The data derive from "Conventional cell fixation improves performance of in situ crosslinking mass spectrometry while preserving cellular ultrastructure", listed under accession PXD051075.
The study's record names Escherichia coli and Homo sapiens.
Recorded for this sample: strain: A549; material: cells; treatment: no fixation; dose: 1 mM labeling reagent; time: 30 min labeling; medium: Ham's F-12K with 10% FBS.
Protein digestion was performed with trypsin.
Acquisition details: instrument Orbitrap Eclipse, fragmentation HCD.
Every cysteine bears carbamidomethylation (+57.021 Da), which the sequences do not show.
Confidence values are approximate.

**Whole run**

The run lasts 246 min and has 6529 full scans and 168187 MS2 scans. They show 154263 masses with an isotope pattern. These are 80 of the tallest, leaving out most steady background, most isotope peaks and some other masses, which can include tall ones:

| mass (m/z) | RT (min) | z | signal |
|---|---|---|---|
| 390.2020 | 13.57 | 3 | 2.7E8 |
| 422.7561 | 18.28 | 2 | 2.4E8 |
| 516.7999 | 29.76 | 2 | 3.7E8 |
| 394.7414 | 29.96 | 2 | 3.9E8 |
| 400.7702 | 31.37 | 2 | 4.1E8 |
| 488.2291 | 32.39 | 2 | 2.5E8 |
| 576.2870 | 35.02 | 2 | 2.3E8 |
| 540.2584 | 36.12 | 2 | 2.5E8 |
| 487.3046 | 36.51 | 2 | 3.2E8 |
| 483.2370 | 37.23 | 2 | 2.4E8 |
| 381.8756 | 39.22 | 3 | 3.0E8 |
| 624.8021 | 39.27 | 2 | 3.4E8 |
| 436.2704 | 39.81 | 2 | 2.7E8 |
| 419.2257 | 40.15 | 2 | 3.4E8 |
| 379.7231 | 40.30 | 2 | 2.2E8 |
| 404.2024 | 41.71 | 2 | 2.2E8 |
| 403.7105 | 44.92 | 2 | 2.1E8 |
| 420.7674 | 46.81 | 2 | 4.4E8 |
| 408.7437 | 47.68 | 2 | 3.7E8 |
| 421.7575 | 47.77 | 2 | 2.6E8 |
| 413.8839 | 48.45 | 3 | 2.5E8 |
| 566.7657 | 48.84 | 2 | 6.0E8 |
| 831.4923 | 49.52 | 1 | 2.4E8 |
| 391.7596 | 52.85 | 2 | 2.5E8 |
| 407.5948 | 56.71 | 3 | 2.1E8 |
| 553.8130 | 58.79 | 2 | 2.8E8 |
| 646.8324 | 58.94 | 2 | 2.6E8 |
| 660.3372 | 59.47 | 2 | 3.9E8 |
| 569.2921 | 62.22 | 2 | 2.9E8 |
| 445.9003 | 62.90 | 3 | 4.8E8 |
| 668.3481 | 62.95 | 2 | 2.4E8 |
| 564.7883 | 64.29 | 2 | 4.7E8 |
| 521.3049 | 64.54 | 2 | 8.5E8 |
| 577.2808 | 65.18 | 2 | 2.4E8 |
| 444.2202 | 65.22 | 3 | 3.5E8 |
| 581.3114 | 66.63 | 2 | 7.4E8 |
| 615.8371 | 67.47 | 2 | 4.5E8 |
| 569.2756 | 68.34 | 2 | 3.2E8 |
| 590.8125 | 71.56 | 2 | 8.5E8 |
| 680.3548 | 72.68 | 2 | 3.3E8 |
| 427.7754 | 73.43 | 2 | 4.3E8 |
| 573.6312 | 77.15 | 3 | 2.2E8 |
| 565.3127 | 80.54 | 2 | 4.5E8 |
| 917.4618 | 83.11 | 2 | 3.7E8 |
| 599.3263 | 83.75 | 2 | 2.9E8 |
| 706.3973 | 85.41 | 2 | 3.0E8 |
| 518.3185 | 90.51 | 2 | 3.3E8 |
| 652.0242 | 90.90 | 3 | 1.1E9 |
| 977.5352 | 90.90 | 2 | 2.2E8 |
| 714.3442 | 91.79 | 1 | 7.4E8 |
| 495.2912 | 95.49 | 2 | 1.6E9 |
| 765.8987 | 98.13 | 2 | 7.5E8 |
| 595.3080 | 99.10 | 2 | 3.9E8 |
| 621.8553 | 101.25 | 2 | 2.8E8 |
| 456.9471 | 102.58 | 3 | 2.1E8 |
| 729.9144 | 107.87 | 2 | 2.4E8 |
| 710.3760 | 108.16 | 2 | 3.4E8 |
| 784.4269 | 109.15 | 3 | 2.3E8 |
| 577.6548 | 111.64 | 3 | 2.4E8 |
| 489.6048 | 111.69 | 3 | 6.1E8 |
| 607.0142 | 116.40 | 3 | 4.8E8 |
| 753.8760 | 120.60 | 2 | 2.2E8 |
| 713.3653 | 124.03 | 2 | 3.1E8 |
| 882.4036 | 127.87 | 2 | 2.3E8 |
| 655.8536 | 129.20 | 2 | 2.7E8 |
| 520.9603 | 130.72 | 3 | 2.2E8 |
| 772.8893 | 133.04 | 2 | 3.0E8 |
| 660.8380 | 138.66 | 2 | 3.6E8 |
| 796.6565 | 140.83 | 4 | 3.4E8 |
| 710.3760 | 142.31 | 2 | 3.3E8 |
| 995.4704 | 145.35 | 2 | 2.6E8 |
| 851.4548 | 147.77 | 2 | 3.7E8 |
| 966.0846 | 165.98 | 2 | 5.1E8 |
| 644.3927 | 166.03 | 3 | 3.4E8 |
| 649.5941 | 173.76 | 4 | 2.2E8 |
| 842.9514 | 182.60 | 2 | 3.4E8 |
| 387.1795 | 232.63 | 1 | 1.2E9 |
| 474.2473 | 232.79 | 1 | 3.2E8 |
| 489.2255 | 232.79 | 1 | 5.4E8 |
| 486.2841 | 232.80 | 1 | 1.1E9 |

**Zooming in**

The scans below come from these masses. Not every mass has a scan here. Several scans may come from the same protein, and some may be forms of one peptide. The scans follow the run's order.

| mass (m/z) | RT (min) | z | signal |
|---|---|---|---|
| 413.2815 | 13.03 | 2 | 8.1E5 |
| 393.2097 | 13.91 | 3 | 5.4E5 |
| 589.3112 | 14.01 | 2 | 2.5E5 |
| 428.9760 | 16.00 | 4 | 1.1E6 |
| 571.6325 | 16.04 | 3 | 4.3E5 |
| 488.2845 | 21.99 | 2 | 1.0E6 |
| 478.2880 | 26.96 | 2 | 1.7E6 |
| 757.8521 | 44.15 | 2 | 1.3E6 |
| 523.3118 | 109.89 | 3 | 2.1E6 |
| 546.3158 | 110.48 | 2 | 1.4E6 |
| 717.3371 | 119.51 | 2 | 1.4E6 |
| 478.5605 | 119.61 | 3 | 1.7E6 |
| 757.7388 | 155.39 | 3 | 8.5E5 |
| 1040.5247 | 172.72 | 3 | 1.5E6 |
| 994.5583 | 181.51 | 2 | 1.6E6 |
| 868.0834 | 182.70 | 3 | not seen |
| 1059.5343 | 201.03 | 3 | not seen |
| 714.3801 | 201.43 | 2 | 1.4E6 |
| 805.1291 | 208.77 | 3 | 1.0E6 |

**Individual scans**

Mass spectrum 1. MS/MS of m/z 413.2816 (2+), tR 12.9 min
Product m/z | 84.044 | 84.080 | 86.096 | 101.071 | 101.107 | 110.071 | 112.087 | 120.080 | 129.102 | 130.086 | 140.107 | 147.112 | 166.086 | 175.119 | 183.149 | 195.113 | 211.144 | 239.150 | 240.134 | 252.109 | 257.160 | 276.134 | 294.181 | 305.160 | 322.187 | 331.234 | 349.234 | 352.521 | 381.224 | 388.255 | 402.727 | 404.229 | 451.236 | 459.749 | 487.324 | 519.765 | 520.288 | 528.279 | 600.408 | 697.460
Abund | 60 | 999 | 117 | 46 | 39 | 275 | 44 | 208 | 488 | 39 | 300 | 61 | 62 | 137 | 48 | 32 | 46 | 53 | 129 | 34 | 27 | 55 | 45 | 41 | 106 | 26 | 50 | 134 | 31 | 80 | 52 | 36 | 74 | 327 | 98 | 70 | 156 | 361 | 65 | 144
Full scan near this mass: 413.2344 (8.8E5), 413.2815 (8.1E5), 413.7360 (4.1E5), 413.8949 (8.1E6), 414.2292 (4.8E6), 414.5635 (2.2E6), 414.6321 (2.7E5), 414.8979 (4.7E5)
Rank 1: KPLVLQK
Chance of being right: 90%
Other possibilities: none
Source protein: G2/mitotic-specific cyclin-B3 (CCNB3, Q8WWL7)
Peak annotations:
147.11  y1
388.26  y3
487.32  y4
600.41  y5
697.46  y6
349.23  y6^2+
129.10  y1-H2O
130.09  y1-NH3
257.16  y2-H2O
211.14  b4-NH3^2+
101.11  a1
84.04  imm Q-NH3
84.08  imm K-NH3
86.10  imm L/I
101.07  imm Q

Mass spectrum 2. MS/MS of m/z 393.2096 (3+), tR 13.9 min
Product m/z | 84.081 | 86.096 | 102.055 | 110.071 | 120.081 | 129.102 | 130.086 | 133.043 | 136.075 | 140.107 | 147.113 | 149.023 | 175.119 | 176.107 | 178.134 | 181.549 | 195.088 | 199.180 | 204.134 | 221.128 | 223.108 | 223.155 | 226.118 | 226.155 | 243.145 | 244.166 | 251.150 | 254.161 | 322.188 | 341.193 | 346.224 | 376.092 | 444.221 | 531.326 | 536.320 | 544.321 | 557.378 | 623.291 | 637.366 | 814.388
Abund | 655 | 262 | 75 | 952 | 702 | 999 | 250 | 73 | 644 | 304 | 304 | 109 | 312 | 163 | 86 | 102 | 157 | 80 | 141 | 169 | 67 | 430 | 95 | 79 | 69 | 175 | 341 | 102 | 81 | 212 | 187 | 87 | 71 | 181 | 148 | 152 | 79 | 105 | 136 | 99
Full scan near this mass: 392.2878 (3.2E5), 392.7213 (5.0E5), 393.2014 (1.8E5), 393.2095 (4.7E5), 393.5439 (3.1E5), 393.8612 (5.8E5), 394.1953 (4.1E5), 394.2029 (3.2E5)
Rank 1: HILCEK(prop)HGK
Chance of being right: 85%
Other possibilities: none
Source protein: Peptidyl-prolyl cis-trans isomerase NIMA-interacting 4 (PIN4, Q9Y237)
Peak annotations:
147.11  y1
204.13  y2
341.19  y3
814.39  y6
251.15  b2
129.10  y1-H2O
130.09  y1-NH3
346.22  b3-H2O
223.16  a2
84.08  imm K-NH3
86.10  imm L/I
102.06  imm E
110.07  imm H
133.04  imm C(cam)

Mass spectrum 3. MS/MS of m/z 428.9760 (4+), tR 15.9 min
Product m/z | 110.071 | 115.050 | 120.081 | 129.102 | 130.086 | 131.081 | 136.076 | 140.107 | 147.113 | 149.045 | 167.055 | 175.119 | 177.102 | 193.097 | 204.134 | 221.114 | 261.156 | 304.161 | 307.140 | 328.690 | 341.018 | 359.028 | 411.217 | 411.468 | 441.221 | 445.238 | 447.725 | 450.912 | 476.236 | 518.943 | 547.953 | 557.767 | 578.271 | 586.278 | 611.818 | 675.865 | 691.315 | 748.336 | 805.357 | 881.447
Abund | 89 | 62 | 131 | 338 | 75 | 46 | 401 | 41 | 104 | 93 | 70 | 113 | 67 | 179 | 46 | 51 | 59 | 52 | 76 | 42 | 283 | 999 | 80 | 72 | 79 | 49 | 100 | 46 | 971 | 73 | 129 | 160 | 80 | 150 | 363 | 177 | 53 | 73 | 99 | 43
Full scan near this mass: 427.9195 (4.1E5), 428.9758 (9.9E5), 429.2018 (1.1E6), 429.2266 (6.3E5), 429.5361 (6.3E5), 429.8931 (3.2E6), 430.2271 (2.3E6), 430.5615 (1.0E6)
Rank 1: ASGFKGQRPETLHER
Chance of being right: 99%
Other possibilities: none
Source protein: Sigma intracellular receptor 2 (TMEM97, Q5BJF2)
Peak annotations:
175.12  y1
304.16  y2
441.22  y3
221.11  y3^2+
881.45  y7
611.82  y10^2+
675.87  y11^2+
450.91  y11^3+
518.94  y13^3+
547.95  y14^3+
411.22  y14^4+
131.08  a2
110.07  imm H
120.08  imm F
411.47  y14^4+ isotope

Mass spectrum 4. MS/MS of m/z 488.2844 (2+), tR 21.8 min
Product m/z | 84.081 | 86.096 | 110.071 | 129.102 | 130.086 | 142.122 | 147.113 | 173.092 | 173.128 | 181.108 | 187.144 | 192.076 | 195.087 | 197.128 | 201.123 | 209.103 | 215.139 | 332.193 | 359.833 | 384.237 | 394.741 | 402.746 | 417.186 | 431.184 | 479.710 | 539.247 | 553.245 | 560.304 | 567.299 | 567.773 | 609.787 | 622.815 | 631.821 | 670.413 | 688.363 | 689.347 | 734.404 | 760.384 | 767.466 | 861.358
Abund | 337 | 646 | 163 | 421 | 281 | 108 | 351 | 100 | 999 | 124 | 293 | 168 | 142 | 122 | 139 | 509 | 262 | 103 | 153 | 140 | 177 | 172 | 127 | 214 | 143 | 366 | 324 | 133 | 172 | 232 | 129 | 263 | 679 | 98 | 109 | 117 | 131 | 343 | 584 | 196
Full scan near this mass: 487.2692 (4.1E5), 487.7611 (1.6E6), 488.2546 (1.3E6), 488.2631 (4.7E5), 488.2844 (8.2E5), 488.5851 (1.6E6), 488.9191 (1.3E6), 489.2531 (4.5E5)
Rank 1: AHPPELK(prop)K
Chance of being right: 35%
Other possibilities: none
Source protein: Putative small nuclear ribonucleoprotein G-like protein 15 (SNRPGP15, A8MWD9) (or a close relative), if the peptide is right
Peak annotations:
147.11  y1
670.41  y5
767.47  y6
384.24  y6^2+
209.10  b2
129.10  y1-H2O
130.09  y1-NH3
181.11  a2
84.08  imm K-NH3
86.10  imm L/I
110.07  imm H

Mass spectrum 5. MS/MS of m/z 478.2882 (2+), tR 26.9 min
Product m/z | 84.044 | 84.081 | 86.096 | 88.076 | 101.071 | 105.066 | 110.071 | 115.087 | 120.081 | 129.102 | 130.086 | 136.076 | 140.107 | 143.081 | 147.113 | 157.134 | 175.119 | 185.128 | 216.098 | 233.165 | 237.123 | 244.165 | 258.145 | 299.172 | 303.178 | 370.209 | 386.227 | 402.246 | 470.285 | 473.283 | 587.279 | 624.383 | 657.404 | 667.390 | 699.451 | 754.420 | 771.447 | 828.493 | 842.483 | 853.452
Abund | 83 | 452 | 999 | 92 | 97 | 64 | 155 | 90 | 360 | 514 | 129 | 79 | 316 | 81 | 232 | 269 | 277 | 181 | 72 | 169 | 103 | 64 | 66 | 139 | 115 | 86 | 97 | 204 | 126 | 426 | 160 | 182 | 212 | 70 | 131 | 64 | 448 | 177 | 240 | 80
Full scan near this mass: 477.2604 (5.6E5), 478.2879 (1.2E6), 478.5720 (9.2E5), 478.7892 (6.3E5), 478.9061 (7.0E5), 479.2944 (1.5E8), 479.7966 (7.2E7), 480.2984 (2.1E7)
Rank 1: LANK(prop)AVQR
Chance of being right: 90%
Other possibilities: none
Source protein: Integrin-linked kinase-associated serine/threonine phosphatase 2C (ILKAP, Q9H0C8)
Peak annotations:
175.12  y1
303.18  y2
402.25  y3
473.28  y4
657.40  y5
771.45  y6
386.23  y6^2+
842.48  y7
185.13  b2
299.17  b3
754.42  y6-NH3
157.13  a2
370.21  int(ANK(prop))
84.04  imm Q-NH3
86.10  imm L/I
101.07  imm Q

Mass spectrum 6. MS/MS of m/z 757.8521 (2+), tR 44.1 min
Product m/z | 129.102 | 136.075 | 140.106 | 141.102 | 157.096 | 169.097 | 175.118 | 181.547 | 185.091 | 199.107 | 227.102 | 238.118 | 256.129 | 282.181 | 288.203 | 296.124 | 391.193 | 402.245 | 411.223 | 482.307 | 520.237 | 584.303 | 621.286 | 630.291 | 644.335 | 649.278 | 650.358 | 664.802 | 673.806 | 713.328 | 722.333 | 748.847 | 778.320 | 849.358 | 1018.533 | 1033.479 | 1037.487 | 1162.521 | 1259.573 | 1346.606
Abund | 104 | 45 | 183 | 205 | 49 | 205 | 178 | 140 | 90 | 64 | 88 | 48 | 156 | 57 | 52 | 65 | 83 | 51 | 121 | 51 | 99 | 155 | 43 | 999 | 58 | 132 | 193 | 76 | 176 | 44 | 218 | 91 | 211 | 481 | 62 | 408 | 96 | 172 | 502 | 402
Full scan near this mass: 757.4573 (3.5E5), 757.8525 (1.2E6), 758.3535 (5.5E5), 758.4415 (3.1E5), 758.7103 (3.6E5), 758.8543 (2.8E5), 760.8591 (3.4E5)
Rank 1: APSPEK(prop)AEEESER
Chance of being right: 90%
Other possibilities: none
Source protein: Asparagine synthetase [glutamine-hydrolyzing] (ASNS, P08243)
Peak annotations:
175.12  y1
391.19  y3
520.24  y4
649.28  y5
778.32  y6
849.36  y7
1033.48  y8
1162.52  y9
1259.57  y10
630.29  y10^2+
1346.61  y11
673.81  y11^2+
722.33  y12^2+
169.10  b2
256.13  b3
621.29  y10-H2O^2+
664.80  y11-H2O^2+
713.33  y12-H2O^2+
238.12  b3-H2O
141.10  a2
748.85  precursor-H2O^2+
157.10  int(PS-CO)
185.09  int(PS)
199.11  int(PE-CO)
227.10  int(PE)
411.22  int(PEK(prop))

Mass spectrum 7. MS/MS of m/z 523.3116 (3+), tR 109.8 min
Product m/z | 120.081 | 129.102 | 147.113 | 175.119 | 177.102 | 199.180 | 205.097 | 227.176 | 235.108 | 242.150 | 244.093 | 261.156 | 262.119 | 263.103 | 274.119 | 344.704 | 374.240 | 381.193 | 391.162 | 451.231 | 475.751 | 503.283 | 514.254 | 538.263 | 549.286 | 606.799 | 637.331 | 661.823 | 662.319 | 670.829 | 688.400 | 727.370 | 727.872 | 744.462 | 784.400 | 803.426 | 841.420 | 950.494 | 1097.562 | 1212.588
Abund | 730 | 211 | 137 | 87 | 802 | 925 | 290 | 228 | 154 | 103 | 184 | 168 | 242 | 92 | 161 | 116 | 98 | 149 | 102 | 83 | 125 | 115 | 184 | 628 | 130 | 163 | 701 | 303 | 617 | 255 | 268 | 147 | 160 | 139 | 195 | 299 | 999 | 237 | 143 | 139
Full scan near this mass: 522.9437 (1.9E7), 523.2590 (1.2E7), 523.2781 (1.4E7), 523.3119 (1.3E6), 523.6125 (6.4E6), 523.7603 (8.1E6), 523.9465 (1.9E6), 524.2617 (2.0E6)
Rank 1: KIKVLGSGAFGTVYK
Chance of being right: 20%
Other possibilities: GLVTLK(prop)HSATPFLK (10%)
More than one peptide fits the precursor and some of the fragments.
Peak annotations (top candidate):
147.11  y1
129.10  y1-H2O
120.08  imm F

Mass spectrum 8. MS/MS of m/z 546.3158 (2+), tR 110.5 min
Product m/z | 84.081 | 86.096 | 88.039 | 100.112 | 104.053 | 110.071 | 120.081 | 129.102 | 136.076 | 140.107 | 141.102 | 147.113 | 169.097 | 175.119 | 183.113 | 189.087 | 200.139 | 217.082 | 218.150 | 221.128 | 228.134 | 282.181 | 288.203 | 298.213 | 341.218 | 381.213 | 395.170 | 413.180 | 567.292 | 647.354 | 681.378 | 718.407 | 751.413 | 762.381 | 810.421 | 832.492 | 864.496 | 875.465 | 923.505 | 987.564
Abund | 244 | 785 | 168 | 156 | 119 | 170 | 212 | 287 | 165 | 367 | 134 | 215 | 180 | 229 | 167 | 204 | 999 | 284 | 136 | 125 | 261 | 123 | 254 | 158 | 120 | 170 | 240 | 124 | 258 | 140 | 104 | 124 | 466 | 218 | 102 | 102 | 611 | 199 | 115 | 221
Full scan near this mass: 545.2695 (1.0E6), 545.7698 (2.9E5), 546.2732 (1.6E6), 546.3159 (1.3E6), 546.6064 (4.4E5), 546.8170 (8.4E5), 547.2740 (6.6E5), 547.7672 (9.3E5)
Rank 1: NLLK(prop)WYAK
Chance of being right: 90%
Other possibilities: none
Source protein: Sigma intracellular receptor 2 (TMEM97, Q5BJF2)
Peak annotations:
147.11  y1
218.15  y2
381.21  y3
567.29  y4
751.41  y5
864.50  y6
228.13  b2
341.22  b3
129.10  y1-H2O
200.14  a2
298.21  int(LK(prop))
647.35  int(LK(prop)WY)
84.08  imm K-NH3
86.10  imm L/I
136.08  imm Y

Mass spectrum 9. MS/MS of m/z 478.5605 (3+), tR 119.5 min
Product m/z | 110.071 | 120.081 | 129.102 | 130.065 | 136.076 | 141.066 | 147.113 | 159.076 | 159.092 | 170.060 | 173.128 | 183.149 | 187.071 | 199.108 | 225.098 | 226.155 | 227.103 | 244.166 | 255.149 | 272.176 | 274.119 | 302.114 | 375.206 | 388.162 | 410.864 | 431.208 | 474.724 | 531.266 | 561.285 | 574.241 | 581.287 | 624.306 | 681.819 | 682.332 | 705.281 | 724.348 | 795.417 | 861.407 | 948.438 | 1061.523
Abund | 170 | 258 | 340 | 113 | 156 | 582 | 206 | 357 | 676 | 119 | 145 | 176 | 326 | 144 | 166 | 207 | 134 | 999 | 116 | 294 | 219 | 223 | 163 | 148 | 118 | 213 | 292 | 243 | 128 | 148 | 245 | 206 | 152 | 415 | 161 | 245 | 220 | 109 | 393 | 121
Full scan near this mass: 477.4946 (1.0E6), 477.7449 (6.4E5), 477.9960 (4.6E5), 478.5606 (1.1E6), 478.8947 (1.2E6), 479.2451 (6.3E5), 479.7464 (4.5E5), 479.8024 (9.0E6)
Rank 1: ADWLSHYWMPK
Chance of being right: 99%
Other possibilities: none
Source protein: Asparagine synthetase [glutamine-hydrolyzing] (ASNS, P08243)
Peak annotations:
147.11  y1
244.17  y2
375.21  y3
561.29  y4
724.35  y5
861.41  y6
431.21  y6^2+
948.44  y7
474.72  y7^2+
1061.52  y8
531.27  y8^2+
624.31  y9^2+
681.82  y10^2+
187.07  b2
129.10  y1-H2O
226.16  y2-H2O
159.08  a2
225.10  int(SH)
274.12  int(DW-CO)
302.11  int(DW)
388.16  int(SHY)
574.24  int(SHYW)
110.07  imm H
136.08  imm Y
159.09  imm W

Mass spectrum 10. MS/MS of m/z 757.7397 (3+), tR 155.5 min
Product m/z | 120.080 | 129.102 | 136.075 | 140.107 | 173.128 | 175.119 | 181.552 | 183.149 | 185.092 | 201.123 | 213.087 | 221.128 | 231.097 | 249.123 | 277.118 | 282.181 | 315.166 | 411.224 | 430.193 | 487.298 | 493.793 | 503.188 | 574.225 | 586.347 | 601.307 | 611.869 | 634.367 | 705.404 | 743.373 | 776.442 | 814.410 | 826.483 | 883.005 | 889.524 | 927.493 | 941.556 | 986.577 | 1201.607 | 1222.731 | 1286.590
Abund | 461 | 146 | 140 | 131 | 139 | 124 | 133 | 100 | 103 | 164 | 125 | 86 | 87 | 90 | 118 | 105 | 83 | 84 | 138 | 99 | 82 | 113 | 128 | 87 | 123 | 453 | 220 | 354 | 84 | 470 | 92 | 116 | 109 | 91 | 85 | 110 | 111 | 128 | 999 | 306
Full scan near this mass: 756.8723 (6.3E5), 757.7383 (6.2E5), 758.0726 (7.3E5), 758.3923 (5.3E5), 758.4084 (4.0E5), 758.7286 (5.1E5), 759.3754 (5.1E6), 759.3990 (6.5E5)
Rank 1: ETFEDSNLIPK(prop)EILWRPK
Chance of being right: 40%
Other possibilities: none
Source protein: Asparagine synthetase [glutamine-hydrolyzing] (ASNS, P08243), if the peptide is right
Peak annotations:
586.35  y4
941.56  y7
1222.73  y9
611.87  y9^2+
883.01  y14^2+
231.10  b2
129.10  y1-H2O
213.09  b2-H2O
315.17  int(SNL)
411.22  int(PK(prop)E)
430.19  int(DSNL)
120.08  imm F

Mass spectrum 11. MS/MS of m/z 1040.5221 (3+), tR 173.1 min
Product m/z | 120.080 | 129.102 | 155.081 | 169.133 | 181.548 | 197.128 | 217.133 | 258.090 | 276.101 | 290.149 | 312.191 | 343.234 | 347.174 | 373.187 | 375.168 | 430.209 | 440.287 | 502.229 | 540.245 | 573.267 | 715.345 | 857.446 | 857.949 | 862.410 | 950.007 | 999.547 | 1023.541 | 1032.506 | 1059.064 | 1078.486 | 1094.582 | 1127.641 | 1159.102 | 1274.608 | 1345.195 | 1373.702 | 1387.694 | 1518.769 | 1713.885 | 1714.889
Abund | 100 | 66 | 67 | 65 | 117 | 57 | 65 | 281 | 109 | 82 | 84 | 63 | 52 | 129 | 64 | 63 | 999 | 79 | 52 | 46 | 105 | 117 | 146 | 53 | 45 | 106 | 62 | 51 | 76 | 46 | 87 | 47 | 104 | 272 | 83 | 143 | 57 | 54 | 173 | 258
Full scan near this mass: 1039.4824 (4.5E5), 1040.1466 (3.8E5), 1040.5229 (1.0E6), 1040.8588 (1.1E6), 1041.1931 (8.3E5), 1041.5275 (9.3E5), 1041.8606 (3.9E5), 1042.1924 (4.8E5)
Rank 1: GSMVGPFQEAAFALPVSGMDKPVFTDPPVK
Chance of being right: 90%
Other possibilities: none
Source protein: Peptidyl-prolyl cis-trans isomerase NIMA-interacting 4 (PIN4, Q9Y237)
Peak annotations:
343.23  y3
440.29  y4
999.55  y9
1127.64  y10
1373.70  y12
1713.89  y16
857.45  y16^2+
276.10  b3
375.17  b4
129.10  y1-H2O
258.09  b3-H2O
1274.61  b25-NH3^2+
347.17  a4
155.08  int(GP)
169.13  int(PV-CO)
197.13  int(PV)
290.15  int(AAF)
373.19  int(PFQ)
430.21  int(GPFQ)
502.23  int(PFQE)
573.27  int(PFQEA)
120.08  imm F
857.95  y16^2+ isotope
1714.89  y16 isotope

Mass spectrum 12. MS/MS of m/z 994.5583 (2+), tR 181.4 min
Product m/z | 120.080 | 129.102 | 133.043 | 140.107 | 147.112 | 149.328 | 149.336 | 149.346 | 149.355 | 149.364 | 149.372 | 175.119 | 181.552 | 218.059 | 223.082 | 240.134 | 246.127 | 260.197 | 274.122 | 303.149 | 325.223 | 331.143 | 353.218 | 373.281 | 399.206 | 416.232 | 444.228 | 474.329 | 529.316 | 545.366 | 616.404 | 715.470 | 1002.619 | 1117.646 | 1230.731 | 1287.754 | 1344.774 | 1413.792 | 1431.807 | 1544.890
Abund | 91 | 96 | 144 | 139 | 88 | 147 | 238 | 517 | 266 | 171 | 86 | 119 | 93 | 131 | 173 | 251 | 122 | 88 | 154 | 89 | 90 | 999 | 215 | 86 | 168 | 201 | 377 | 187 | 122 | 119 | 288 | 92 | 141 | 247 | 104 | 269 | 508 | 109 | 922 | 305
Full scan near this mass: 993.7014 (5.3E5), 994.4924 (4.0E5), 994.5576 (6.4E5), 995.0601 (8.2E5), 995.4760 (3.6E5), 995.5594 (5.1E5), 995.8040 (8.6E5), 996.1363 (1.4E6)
Rank 1: IGCLLSGGLDSSLVAATLLK
Chance of being right: 99%
Other possibilities: none
Source protein: Asparagine synthetase [glutamine-hydrolyzing] (ASNS, P08243)
Peak annotations:
147.11  y1
260.20  y2
373.28  y3
474.33  y4
545.37  y5
616.40  y6
715.47  y7
1002.62  y10
1117.65  y11
1230.73  y12
1287.75  y13
1344.77  y14
1431.81  y15
1544.89  y16
331.14  b3
444.23  b4
129.10  y1-H2O
1413.79  y15-H2O
303.15  a3
416.23  a4
218.06  int(GC)
246.13  int(CL-CO)
274.12  int(CL)
133.04  imm C(cam)

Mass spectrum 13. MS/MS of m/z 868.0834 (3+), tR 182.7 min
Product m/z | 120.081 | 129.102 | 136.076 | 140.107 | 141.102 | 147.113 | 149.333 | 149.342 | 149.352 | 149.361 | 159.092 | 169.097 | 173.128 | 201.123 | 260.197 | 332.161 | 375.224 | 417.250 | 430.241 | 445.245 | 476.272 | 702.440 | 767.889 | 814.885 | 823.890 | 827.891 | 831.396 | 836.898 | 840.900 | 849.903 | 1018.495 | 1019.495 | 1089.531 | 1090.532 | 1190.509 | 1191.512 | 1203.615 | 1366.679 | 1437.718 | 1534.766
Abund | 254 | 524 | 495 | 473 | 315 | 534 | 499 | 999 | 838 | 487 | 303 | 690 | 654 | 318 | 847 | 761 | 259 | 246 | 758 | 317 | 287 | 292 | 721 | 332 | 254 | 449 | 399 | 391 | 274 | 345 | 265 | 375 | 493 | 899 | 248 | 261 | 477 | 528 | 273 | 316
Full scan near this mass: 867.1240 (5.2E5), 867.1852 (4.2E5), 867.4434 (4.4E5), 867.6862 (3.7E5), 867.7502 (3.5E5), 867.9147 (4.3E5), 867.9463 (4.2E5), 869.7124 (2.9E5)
Rank 1: ADWLSHYWMPK(prop)WINATDPSAR isolated at M+1
Chance of being right: 40%
Other possibilities: none
Source protein: Asparagine synthetase [glutamine-hydrolyzing] (ASNS, P08243), if the peptide is right
Peak annotations:
430.24  y4
831.40  y8
1190.51  b9
136.08  imm Y
159.09  imm W
1191.51  b9 isotope

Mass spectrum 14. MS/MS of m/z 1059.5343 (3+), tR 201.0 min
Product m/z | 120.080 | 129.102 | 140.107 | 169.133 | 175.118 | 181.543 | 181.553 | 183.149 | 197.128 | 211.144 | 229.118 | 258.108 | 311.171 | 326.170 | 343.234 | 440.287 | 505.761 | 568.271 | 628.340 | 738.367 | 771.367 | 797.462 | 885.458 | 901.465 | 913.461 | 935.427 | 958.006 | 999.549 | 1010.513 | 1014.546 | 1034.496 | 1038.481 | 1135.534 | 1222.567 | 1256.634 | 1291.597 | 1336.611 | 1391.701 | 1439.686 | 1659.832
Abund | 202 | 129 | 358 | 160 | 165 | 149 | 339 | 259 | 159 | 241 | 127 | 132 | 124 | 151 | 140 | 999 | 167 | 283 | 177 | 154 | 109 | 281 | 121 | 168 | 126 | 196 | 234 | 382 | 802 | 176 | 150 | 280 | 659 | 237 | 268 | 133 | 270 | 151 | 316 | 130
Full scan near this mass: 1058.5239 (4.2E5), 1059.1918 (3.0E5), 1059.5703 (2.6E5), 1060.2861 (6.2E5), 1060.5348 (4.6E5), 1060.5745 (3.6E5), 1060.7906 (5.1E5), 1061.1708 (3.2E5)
Rank 1: GSMVGPFQEAAFALPVSGMDK(prop)PVFTDPPVK isolated at M+1
Chance of being right: 40%
Other possibilities: none
Source protein: Peptidyl-prolyl cis-trans isomerase NIMA-interacting 4 (PIN4, Q9Y237), if the peptide is right
Peak annotations:
343.23  y3
440.29  y4
999.55  y9
885.46  y16^2+
1222.57  b12
129.10  y1-H2O
120.08  imm F

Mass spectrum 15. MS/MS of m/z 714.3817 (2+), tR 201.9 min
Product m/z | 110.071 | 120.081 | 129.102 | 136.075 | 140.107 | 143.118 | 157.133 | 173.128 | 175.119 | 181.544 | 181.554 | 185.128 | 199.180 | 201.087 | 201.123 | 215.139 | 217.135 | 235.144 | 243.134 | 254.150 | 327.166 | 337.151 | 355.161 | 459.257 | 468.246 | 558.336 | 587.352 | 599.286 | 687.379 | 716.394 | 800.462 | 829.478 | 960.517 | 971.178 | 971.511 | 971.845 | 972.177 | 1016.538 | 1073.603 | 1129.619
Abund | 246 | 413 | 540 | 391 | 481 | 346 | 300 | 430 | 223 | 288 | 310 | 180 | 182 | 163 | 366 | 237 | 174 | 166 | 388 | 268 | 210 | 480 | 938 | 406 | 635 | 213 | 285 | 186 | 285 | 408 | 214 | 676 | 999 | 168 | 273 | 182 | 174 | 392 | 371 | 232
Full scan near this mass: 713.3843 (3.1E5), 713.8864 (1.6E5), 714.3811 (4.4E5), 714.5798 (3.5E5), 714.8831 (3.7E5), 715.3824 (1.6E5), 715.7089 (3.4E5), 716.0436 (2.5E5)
Rank 1: GN(-nh3)SIIMLEALERV
Chance of being right: 35%
Other possibilities: none
Source protein: Putative small nuclear ribonucleoprotein G-like protein 15 (SNRPGP15, A8MWD9) (or a close relative), if the peptide is right
Peak annotations:
587.35  y5
716.39  y6
829.48  y7
960.52  y8
1073.60  y9
355.16  b4
468.25  b5
599.29  b6
337.15  b4-H2O
327.17  a4

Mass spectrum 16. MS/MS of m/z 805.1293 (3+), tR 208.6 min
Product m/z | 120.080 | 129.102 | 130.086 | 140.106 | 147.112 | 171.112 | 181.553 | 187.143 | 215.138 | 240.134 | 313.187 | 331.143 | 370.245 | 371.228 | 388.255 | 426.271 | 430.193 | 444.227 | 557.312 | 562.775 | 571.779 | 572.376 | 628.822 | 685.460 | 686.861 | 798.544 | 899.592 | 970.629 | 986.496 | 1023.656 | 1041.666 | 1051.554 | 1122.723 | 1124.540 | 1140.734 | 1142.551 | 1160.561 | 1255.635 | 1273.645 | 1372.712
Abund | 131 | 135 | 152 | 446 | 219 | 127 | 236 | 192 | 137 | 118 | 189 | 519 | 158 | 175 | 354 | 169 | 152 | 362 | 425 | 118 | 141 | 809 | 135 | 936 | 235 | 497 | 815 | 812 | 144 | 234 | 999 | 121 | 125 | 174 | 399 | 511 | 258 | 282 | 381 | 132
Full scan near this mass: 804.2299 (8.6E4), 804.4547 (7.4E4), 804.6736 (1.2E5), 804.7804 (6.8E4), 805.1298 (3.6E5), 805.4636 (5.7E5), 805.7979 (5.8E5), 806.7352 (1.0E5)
Compared with scan 12, the neutral mass is about 425.26 Da heavier. Recurring here: that scan's b3, b4 and y1. Moved by the same mass: that scan's y2 to 685.46 (y5 here), y3 to 798.54 (y6 here), y4 to 899.59 (y7 here), y5 to 970.63 (y8 here), y6 to 1041.67 (y9 here).
Rank 1: IGCLLSGGLDSSLVAATLLK(prop)QLK
Chance of being right: 90%
Other possibilities: none
Source protein: Asparagine synthetase [glutamine-hydrolyzing] (ASNS, P08243)
Peak annotations:
147.11  y1
388.26  y3
572.38  y4
685.46  y5
798.54  y6
899.59  y7
970.63  y8
1041.67  y9
1140.73  y10
171.11  b2
331.14  b3
444.23  b4
557.31  b5
986.50  b10
1160.56  b12
1273.65  b13
1372.71  b14
129.10  y1-H2O
130.09  y1-NH3
370.25  y3-H2O
371.23  y3-NH3
1023.66  y9-H2O
1122.72  y10-H2O
1142.55  b12-H2O
1255.64  b13-H2O
187.14  int(TL-CO)
215.14  int(TL)
313.19  int(K(prop)Q)
426.27  int(LK(prop)Q)

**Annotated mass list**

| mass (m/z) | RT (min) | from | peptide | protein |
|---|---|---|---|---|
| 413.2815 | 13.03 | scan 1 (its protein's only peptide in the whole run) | KPLVLQK | CCNB3 (rests on one peptide) |
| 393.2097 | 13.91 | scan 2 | HILCEK(prop)HGK | PIN4 |
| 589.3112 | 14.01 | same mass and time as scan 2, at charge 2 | HILCEK(prop)HGK | PIN4 |
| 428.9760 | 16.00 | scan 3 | ASGFKGQRPETLHER | TMEM97 |
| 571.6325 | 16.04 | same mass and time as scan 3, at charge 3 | ASGFKGQRPETLHER | TMEM97 |
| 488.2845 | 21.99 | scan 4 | AHPPELK(prop)K (only a guess) | SNRPGP15 (or a close relative), if the peptide is right |
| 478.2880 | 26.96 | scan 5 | LANK(prop)AVQR | ILKAP |
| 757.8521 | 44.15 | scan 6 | APSPEK(prop)AEEESER | ASNS |
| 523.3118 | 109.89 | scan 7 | KIKVLGSGAFGTVYK (only a guess) | - |
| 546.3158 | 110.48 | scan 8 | NLLK(prop)WYAK | TMEM97 |
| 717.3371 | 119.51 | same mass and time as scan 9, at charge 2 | ADWLSHYWMPK | ASNS |
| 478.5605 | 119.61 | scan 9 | ADWLSHYWMPK | ASNS |
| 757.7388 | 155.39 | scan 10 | ETFEDSNLIPK(prop)EILWRPK (only a guess) | ASNS, if the peptide is right |
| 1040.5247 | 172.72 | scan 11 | GSMVGPFQEAAFALPVSGMDKPVFTDPPVK | PIN4 |
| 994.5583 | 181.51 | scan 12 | IGCLLSGGLDSSLVAATLLK | ASNS |
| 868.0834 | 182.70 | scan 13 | ADWLSHYWMPK(prop)WINATDPSAR isolated at M+1 (only a guess) | ASNS, if the peptide is right |
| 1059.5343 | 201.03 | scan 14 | GSMVGPFQEAAFALPVSGMDK(prop)PVFTDPPVK isolated at M+1 (only a guess) | PIN4, if the peptide is right |
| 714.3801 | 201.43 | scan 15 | GN(-nh3)SIIMLEALERV (only a guess) | SNRPGP15 (or a close relative), if the peptide is right |
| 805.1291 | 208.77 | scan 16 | IGCLLSGGLDSSLVAATLLK(prop)QLK | ASNS |

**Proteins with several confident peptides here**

- Scans 2 and 11: 2 peptides of Peptidyl-prolyl cis-trans isomerase NIMA-interacting 4 (PIN4, Q9Y237). These scans cover residues 42-50 and 88-117 of its 131 residues. Scan 14 may belong here too.
- Scans 3 and 8: 2 peptides of Sigma intracellular receptor 2 (TMEM97, Q5BJF2). These scans cover residues 45-52 and 126-140 of its 176 residues.
- Scans 6, 9, 12 and 16: 4 peptides of Asparagine synthetase [glutamine-hydrolyzing] (ASNS, P08243). These scans cover residues 253-275, 380-392 and 530-540 of its 561 residues. Scans 10 and 13 may belong here too.